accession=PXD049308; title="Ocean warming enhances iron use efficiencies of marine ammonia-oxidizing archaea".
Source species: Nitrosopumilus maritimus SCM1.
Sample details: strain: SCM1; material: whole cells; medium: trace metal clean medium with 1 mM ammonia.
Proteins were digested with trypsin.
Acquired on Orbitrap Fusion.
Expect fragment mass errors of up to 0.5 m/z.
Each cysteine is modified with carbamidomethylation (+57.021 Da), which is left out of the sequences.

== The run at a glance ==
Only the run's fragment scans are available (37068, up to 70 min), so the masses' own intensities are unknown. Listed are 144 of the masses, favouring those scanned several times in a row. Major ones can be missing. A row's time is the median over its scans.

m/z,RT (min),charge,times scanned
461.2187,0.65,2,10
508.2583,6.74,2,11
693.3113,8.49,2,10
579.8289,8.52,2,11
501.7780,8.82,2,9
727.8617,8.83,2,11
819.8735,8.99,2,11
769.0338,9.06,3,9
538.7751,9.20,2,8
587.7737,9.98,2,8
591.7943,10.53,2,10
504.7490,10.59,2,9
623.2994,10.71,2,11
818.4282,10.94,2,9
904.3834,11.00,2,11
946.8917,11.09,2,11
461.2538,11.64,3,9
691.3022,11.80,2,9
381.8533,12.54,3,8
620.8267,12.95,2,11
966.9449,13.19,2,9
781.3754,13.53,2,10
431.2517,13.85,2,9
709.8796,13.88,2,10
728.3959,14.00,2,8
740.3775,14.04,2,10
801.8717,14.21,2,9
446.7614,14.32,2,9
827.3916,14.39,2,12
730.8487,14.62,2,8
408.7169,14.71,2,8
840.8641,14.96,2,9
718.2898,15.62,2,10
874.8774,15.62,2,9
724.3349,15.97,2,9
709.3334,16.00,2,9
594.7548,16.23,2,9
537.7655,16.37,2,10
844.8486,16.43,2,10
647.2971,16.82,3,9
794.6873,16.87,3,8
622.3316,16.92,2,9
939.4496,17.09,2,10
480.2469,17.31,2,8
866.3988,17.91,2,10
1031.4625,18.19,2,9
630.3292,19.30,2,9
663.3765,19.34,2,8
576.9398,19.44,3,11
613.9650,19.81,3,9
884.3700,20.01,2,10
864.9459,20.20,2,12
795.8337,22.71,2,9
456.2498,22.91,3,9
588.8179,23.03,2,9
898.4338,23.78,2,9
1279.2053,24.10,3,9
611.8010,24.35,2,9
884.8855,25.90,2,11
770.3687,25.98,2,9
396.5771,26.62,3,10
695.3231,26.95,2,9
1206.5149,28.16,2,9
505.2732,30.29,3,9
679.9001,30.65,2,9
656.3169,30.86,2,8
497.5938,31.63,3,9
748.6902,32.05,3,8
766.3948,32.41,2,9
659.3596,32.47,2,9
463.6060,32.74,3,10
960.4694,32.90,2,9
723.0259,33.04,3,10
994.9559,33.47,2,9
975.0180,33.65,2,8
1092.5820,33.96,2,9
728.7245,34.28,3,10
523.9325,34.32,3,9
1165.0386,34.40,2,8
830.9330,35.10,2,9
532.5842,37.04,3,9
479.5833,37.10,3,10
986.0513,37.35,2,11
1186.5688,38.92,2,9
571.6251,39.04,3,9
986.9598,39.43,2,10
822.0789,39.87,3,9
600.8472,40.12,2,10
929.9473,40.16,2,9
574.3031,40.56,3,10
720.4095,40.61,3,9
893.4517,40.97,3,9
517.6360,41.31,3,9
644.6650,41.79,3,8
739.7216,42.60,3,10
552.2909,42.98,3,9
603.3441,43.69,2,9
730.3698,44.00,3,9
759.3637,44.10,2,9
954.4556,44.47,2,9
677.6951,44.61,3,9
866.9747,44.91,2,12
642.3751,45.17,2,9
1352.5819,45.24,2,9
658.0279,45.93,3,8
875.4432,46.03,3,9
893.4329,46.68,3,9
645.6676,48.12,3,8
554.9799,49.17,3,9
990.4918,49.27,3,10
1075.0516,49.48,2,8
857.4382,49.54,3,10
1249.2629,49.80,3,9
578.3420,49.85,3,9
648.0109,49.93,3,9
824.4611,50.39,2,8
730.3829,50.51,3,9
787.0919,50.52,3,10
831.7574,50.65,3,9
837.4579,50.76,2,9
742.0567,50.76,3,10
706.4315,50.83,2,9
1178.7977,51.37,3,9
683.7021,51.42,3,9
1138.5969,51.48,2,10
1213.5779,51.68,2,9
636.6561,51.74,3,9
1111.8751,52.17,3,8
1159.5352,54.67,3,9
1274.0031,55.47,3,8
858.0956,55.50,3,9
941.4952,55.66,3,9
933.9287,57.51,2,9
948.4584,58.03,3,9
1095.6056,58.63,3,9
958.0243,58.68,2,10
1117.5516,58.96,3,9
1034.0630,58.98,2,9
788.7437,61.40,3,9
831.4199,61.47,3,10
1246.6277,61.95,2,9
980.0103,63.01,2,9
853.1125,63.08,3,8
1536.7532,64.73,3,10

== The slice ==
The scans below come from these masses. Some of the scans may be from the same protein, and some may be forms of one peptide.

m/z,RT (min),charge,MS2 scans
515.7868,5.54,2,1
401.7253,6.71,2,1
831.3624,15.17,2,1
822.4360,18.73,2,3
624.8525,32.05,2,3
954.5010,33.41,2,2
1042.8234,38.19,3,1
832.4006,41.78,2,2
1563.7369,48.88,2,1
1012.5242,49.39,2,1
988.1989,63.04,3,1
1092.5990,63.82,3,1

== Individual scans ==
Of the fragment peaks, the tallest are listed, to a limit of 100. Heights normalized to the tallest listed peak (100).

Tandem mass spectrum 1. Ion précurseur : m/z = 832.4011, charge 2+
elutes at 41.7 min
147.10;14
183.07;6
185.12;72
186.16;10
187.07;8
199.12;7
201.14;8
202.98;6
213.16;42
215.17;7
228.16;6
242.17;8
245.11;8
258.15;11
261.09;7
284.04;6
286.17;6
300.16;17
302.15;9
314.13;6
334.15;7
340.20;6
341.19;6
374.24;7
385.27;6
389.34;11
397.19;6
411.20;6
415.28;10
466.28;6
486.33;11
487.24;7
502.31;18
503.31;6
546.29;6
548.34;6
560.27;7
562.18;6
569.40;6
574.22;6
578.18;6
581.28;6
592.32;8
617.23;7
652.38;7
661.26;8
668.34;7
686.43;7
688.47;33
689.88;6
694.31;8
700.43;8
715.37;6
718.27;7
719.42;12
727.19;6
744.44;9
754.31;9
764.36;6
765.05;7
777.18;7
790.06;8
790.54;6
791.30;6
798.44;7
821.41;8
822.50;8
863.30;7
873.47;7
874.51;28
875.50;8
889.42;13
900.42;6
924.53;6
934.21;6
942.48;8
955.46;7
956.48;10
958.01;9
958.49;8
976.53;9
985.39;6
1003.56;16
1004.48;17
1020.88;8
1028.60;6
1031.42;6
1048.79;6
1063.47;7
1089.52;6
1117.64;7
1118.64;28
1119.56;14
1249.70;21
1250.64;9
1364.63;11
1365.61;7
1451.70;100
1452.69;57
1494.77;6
Marked peaks:
147.10	y1
185.12	a2
213.16	b2
258.15	y2-H2O
300.16	b3
389.34	y3
397.19	b4-H2O
415.28	b4
502.31	y4 or y8^2
546.29	b5
661.26	b6
688.47	y6
874.51	y7
875.50	y7 M+1
958.49	b8-H2O
976.53	b8
1003.56	y8
1118.64	y9
1119.56	y9 M+1
1249.70	y10
1250.64	y10 M+1
1364.63	y11
1365.61	y11 M+1
1451.70	y12
1452.69	y12 M+1
Top hit: IVSDMDEWGEILEK
Match probability: 99%
From: SMC domain protein (Nmar_0651, A9A3B8)

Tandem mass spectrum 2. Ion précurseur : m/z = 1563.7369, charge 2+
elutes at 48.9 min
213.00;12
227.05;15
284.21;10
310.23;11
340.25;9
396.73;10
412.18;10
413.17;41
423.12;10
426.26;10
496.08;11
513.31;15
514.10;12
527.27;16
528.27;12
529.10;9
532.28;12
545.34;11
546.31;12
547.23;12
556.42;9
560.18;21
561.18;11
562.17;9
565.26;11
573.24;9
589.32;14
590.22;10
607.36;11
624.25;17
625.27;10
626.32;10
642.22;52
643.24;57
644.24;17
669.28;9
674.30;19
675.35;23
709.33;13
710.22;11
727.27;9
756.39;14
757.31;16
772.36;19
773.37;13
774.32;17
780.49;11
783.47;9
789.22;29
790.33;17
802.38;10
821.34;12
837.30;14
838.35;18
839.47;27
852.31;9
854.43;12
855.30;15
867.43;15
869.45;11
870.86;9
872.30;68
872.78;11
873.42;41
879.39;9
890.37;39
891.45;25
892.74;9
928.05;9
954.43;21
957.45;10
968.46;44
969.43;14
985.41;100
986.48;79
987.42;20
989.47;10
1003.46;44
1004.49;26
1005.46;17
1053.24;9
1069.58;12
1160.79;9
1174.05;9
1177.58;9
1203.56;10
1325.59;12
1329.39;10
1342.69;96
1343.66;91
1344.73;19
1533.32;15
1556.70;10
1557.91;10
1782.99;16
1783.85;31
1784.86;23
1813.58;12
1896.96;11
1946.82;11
Marked peaks:
340.25	b3-NH3
757.31	y6
772.36	b7
854.43	y7-NH3
867.43	b8-H2O
1325.59	y12-NH3
1342.69	y12
1343.66	y12 M+1
Top hit: VQENEDGLILESTENLTGAELNSENDHR
Match probability: 60%
From: 3-phosphoshikimate 1-carboxyvinyltransferase (aroA, A9A231), if the peptide is right

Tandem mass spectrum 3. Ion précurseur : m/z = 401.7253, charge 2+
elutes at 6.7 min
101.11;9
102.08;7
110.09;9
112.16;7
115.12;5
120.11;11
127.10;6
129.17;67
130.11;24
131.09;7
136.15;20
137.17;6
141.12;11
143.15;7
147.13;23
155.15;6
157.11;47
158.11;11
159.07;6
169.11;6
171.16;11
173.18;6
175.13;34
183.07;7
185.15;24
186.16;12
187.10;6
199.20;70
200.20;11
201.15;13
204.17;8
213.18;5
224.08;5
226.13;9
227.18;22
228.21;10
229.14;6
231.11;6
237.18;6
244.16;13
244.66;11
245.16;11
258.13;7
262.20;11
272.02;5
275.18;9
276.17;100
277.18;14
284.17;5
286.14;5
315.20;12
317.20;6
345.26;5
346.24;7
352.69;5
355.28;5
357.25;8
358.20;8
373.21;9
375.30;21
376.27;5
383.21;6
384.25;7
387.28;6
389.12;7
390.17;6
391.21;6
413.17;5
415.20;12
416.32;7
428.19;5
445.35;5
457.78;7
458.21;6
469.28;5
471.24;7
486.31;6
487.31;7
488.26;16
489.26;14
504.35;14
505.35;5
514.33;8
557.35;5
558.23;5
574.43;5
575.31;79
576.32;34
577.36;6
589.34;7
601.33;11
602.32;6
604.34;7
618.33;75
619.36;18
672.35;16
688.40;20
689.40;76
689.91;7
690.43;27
Marked peaks:
157.11	a2
175.13	y1
185.15	b2
262.20	y2
357.25	y3-H2O
358.20	y3-NH3
375.30	y3
376.27	y3 M+1
428.19	b4
486.31	y4-H2O
487.31	y4-NH3
504.35	y4
505.35	y4 M+1
601.33	y5-NH3
618.33	y5
619.36	y5 M+1
672.35	y6-NH3
689.40	y6
Top hit: IANELSR
Match probability: 99%
From: SMC domain protein (Nmar_0651, A9A3B8)

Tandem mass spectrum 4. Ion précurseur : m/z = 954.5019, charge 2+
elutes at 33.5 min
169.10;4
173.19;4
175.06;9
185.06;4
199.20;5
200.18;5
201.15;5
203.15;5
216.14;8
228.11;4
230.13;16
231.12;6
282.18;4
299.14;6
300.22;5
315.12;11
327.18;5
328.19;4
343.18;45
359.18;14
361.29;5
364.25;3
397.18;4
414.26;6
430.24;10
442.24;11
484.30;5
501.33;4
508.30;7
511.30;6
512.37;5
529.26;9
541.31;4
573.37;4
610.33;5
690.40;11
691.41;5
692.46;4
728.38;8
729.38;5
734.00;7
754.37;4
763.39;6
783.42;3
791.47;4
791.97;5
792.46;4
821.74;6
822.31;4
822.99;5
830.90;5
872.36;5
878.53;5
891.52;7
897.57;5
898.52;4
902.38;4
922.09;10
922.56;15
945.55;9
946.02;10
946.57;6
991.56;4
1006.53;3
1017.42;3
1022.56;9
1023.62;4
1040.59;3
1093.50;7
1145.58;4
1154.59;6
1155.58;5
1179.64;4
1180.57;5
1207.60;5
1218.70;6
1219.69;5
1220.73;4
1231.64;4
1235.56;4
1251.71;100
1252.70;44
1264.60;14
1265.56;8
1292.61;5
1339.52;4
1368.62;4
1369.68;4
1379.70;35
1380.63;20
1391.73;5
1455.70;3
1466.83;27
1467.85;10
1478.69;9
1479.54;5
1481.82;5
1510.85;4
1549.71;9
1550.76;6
Marked peaks:
175.06	y1
230.13	b2
315.12	a3
343.18	b3
414.26	a4
442.24	b4
501.33	a5
511.30	b5-H2O
529.26	b5
690.40	y12^2
754.37	b7
763.39	y7
783.42	y14^2
878.53	y8
945.55	prec-H2O^2
991.56	y9
1145.58	b10
1154.59	y10
1155.58	y10 M+1
1251.71	y11
1252.70	y11 M+1
1379.70	y12
1380.63	y12 M+1
1466.83	y13
1467.85	y13 M+1
Top hit: DNLVSKPYLDATIATMR
Match probability: 99%
From: 3-phosphoshikimate 1-carboxyvinyltransferase (aroA, A9A231)

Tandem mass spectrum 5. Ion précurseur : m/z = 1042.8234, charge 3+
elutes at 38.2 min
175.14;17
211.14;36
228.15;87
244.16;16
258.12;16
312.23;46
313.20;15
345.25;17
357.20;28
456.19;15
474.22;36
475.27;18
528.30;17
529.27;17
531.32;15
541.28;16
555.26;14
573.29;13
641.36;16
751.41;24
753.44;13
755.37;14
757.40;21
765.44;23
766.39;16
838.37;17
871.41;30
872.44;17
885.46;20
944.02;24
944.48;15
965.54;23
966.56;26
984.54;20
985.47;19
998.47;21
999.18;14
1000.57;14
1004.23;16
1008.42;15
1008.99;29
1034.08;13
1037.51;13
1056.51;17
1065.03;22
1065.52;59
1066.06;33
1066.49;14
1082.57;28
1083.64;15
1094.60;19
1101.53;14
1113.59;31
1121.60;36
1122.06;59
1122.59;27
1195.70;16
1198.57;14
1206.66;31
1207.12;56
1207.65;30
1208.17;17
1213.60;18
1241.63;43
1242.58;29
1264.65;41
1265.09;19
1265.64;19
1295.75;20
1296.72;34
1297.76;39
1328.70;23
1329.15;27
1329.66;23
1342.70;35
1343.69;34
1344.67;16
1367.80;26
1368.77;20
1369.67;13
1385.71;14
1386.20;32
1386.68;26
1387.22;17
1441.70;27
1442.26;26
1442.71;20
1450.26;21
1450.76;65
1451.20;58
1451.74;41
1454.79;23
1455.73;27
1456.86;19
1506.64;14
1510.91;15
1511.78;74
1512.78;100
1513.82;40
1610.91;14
Marked peaks:
175.14	y1
211.14	b2-NH3
228.15	b2
312.23	y2
357.20	b3
541.28	y4
755.37	b7-NH3
757.40	y6
871.41	y7
872.44	y7 M+1
885.46	b8
984.54	y8
998.47	b9
1008.42	y18^2
1065.03	y19^2
1094.60	b10-NH3
1113.59	y9
1121.60	y20^2
1206.66	y22^2
1241.63	y11
1242.58	y11 M+1
1328.70	y24^2
1342.70	y12
1343.69	y12 M+1
1385.71	y25^2
1450.26	y26^2
1455.73	y13
1456.86	y13 M+1
Top hit: VQENEDGLILESTENLTGAELNSENDHR
Match probability: 99%
From: 3-phosphoshikimate 1-carboxyvinyltransferase (aroA, A9A231)

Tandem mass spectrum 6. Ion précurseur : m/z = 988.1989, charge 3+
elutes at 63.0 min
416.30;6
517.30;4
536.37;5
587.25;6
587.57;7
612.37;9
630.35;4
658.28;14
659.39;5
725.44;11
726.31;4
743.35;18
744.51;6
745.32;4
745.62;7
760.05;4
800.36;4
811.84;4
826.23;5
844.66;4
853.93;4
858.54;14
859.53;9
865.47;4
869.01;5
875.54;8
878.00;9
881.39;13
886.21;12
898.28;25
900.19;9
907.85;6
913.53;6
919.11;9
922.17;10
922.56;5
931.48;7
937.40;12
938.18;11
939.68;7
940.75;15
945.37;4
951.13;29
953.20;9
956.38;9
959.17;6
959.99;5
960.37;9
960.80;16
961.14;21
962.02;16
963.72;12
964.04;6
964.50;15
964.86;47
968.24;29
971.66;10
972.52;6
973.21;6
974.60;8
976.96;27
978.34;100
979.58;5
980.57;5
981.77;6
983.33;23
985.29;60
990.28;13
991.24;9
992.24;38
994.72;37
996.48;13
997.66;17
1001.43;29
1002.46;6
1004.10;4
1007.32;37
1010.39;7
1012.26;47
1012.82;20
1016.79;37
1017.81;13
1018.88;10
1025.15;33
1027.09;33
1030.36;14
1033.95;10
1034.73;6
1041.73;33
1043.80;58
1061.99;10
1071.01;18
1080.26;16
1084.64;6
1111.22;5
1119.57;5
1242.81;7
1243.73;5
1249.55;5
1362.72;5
Marked peaks:
587.25	y5
612.37	b7-H2O
630.35	b7
658.28	y6
659.39	y6 M+1
725.44	b8-H2O
726.31	b8-H2O M+1
743.35	b8
744.51	b8 M+1
858.54	y8
971.66	y9
972.52	y9 M+1
976.96	y18^2
996.48	b20^2
1033.95	y19^2
1061.99	y20^2
1084.64	y10
1242.81	y12
1243.73	y12 M+1
Top hit: ISGGDVTIPGNFSSQFISALLISAPLTEK
Match probability: 90%
From: 3-phosphoshikimate 1-carboxyvinyltransferase (aroA, A9A231)

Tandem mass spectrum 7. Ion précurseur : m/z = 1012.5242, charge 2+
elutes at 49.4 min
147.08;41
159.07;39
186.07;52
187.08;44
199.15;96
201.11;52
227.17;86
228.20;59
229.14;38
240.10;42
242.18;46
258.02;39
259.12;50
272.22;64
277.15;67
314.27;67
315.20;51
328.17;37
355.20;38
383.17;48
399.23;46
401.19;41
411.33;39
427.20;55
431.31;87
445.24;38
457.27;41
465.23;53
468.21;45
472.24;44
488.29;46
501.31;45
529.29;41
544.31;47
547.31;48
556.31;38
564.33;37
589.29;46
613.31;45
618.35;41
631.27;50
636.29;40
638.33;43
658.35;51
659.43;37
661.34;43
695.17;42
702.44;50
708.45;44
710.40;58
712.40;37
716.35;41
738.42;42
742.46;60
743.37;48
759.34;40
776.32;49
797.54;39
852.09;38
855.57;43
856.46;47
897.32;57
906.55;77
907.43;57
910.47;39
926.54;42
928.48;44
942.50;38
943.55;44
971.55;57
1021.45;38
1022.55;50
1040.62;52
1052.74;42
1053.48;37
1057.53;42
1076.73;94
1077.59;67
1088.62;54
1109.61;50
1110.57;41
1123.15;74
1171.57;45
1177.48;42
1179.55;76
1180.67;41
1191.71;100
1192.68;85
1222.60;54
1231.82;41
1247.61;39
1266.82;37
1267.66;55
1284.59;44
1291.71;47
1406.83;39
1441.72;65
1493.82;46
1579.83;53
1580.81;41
Marked peaks:
147.08	y1
199.15	a2
227.17	b2
314.27	b3
431.31	y4
445.24	b4
544.31	y5
631.27	y6
716.35	b7-H2O
759.34	y7
906.55	y8
907.43	y8 M+1
1076.73	y10
1077.59	y10 M+1
1191.71	y11
1192.68	y11 M+1
1579.83	y15
1580.81	y15 M+1
Top hit: LISMSSDVDGLFQSINAVK
Match probability: 99%
From: SMC domain protein (Nmar_0651, A9A3B8)

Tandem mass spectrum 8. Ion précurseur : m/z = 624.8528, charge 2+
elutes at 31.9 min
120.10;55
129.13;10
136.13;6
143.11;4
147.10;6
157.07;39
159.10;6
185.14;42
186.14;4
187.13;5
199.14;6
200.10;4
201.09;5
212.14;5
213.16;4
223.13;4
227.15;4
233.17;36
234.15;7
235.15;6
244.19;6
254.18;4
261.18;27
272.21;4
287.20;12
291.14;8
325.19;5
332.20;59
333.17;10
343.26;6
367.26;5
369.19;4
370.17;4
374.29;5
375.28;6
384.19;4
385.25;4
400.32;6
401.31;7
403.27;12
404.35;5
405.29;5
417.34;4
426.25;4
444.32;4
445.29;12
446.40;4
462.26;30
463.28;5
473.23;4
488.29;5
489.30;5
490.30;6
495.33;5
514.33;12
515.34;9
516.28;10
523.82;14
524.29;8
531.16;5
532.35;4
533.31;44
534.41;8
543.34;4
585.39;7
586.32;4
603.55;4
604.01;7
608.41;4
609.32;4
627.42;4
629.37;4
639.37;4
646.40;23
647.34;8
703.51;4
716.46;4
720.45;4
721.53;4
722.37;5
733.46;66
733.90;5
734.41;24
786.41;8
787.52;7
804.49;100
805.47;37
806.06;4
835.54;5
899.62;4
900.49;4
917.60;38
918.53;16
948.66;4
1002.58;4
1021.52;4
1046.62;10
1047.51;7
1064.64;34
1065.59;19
Marked peaks:
120.10	imm(F)
129.13	y1-H2O
147.10	y1
157.07	a2
185.14	b2
234.15	y2
291.14	y3
332.20	b3
405.29	y4
417.34	a4
444.32	y5-H2O
445.29	b4
446.40	b4 M+1
462.26	y5
463.28	y5 M+1
488.29	a5
516.28	b5 or y6-NH3
523.82	y11-H2O^2
533.31	y6
534.41	y6 M+1
585.39	b6-H2O
629.37	y7-NH3
646.40	y7
647.34	y7 M+1
716.46	b7
733.46	y8
786.41	y9-H2O
804.49	y9
805.47	y9 M+1
899.62	y10-H2O
917.60	y10
918.53	y10 M+1
1046.62	y11-H2O
1064.64	y11
1065.59	y11 M+1
Top hit: AIFLASLAGNGSK
Match probability: 99%
From: 3-phosphoshikimate 1-carboxyvinyltransferase (aroA, A9A231)

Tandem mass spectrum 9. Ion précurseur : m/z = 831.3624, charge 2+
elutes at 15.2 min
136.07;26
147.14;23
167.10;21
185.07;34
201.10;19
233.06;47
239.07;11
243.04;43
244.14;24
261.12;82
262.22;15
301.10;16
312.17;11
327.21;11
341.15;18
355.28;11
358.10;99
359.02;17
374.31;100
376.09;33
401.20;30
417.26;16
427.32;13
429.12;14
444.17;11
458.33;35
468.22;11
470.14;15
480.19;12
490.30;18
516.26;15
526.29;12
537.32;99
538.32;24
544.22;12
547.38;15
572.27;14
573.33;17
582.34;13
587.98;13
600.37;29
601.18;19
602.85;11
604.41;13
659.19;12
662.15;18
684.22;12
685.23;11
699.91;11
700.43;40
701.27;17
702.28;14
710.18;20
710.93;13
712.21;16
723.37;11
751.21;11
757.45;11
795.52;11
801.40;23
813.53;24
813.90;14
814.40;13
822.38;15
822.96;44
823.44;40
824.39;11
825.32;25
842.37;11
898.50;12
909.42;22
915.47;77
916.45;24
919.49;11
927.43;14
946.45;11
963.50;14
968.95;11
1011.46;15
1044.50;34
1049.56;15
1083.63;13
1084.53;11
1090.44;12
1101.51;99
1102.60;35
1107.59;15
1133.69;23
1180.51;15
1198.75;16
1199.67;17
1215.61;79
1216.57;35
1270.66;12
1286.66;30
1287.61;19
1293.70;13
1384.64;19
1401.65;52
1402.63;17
Marked peaks:
136.07	imm(Y)
147.14	y1
233.06	a2
243.04	b2-H2O or y2-H2O
261.12	b2 or y2
358.10	b3-H2O
359.02	b3-H2O M+1
374.31	y3
376.09	b3
429.12	b4-H2O
458.33	y7^2
537.32	y4
538.32	y4 M+1
544.22	b5-NH3
700.43	y5
701.27	y5 M+1
801.40	y6
822.38	prec-H2O^2
915.47	y7
916.45	y7 M+1
1044.50	y8
1101.51	y9
1102.60	y9 M+1
1215.61	y10
1216.57	y10 M+1
1286.66	y11
1287.61	y11 M+1
1384.64	y12-NH3 or b12-NH3
1401.65	y12
1402.63	y12 M+1
Top hit: EMDANGENTYYLNK
Match probability: 99%
From: SMC domain protein (Nmar_0651, A9A3B8)

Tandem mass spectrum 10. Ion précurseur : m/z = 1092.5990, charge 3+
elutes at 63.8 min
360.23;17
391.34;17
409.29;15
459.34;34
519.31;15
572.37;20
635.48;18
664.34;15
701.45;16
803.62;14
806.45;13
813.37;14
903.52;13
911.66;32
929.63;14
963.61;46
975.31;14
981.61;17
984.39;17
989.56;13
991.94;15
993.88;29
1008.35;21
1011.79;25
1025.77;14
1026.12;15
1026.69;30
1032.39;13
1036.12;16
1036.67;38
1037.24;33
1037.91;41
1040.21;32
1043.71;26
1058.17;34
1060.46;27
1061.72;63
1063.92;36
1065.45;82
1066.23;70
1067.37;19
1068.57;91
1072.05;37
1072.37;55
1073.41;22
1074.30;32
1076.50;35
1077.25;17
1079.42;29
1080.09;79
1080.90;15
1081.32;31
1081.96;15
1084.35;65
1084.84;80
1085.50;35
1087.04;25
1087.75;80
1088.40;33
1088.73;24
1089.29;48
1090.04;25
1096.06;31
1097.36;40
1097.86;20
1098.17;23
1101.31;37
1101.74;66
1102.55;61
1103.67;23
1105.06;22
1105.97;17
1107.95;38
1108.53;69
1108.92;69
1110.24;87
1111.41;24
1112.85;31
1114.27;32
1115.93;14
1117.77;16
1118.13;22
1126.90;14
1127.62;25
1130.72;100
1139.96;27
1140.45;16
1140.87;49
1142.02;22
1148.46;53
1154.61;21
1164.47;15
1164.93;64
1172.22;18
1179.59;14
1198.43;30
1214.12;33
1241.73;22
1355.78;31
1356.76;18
Marked peaks:
360.23	y3
459.34	y4
572.37	y5
664.34	b6
701.45	y6
803.62	b15-H2O^2
911.66	y8
989.56	b9
1025.77	y9
1061.72	b20^2
1087.75	y20^2
1154.61	y10
1241.73	y11
1355.78	y12
1356.76	y12 M+1
Top hit: FDLSNSPDLLPPLTILALNSENPIEIVNVK
Match probability: 90%
From: 3-phosphoshikimate 1-carboxyvinyltransferase (aroA, A9A231)

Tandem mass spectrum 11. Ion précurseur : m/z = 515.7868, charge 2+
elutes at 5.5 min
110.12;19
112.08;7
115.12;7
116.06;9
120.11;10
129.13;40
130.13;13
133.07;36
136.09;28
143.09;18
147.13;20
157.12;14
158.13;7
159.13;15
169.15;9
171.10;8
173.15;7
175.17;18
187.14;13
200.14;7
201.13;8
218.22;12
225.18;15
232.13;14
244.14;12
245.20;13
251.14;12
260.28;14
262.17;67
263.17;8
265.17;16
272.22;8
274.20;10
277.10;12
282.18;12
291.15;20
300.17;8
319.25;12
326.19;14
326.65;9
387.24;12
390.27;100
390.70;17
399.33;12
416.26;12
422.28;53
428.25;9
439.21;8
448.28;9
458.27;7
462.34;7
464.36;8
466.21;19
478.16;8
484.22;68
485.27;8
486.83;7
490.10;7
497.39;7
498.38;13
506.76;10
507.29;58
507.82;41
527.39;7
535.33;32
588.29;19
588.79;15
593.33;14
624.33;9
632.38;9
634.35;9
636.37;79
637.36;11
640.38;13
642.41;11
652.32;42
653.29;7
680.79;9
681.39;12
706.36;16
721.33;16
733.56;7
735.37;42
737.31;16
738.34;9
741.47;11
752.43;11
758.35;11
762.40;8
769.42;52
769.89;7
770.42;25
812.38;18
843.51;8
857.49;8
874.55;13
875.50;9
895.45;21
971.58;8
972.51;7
Marked peaks:
129.13	a1
157.12	y1-H2O
175.17	y1
262.17	y2
399.33	b3
506.76	prec-H2O^2
527.39	b4
632.38	y5
640.38	b5
752.43	b6-NH3
769.42	b6
857.49	y7-NH3
874.55	y7
Top hit: RIEQIESR
Match probability: 99%
From: SMC domain protein (Nmar_0651, A9A3B8)

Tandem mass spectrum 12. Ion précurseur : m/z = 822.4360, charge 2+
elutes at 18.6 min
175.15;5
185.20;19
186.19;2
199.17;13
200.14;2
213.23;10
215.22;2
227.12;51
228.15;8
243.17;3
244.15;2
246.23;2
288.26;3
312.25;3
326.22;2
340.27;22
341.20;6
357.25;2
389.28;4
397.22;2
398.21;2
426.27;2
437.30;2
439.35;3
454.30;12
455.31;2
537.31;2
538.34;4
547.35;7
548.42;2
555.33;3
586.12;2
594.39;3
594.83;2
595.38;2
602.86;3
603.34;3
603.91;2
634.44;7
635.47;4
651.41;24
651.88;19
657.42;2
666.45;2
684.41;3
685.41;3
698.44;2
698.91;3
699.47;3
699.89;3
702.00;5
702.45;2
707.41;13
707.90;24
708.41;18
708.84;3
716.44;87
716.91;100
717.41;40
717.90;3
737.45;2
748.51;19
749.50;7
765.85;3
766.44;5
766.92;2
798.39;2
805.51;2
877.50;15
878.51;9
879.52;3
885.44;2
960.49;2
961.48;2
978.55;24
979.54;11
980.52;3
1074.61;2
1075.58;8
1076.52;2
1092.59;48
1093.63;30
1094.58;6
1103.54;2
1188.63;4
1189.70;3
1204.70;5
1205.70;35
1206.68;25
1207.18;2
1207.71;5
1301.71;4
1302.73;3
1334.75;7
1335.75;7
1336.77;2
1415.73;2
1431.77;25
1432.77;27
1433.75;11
Marked peaks:
175.15	y1
185.20	a2
213.23	b2
288.26	y2
389.28	y3
439.35	b4
547.35	y5
548.42	y5 M+1
603.34	y11^2
634.44	y6
635.47	y6 M+1
666.45	b6
707.41	y13-H2O^2
716.44	y13^2
748.51	y7
877.50	y8
960.49	y9-H2O
978.55	y9
979.54	y9 M+1
1074.61	y10-H2O
1075.58	y10-NH3
1076.52	y10-NH3 M+1
1092.59	y10
1093.63	y10 M+1
1188.63	y11-NH3
1189.70	y11-NH3 M+1
1205.70	y11
1206.68	y11 M+1
1334.75	y12
1335.75	y12 M+1
1431.77	y13
1432.77	y13 M+1
Top hit: IVPEINTENSGTTIR
Match probability: 99%
From: 3-phosphoshikimate 1-carboxyvinyltransferase (aroA, A9A231)

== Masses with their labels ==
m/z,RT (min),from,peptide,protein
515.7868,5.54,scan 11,RIEQIESR,SMC domain protein (A9A3B8)
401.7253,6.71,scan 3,IANELSR,SMC domain protein (A9A3B8)
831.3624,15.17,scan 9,EMDANGENTYYLNK,SMC domain protein (A9A3B8)
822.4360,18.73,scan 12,IVPEINTENSGTTIR,aroA
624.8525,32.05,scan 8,AIFLASLAGNGSK,aroA
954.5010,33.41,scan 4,DNLVSKPYLDATIATMR,aroA
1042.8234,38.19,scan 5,VQENEDGLILESTENLTGAELNSENDHR,aroA
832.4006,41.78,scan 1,IVSDMDEWGEILEK,SMC domain protein (A9A3B8)
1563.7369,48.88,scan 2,VQENEDGLILESTENLTGAELNSENDHR (uncertain),"aroA, if the peptide is right"
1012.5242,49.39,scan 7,LISMSSDVDGLFQSINAVK,SMC domain protein (A9A3B8)
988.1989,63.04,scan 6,ISGGDVTIPGNFSSQFISALLISAPLTEK,aroA
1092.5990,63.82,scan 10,FDLSNSPDLLPPLTILALNSENPIEIVNVK,aroA

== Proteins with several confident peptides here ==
- Scans 1, 3, 7, 9 and 11: 5 peptides of SMC domain protein (Nmar_0651, A9A3B8). These scans cover residues 105-118, 319-326, 477-490, 673-691 and 793-799 of its 1174 residues.
- Scans 4, 5, 6, 8, 10 and 12: 6 peptides of 3-phosphoshikimate 1-carboxyvinyltransferase (aroA, A9A231). These scans cover residues 26-38, 80-94, 149-177, 185-201, 298-327 and 351-378 of its 422 residues. Scan 2 may belong here too.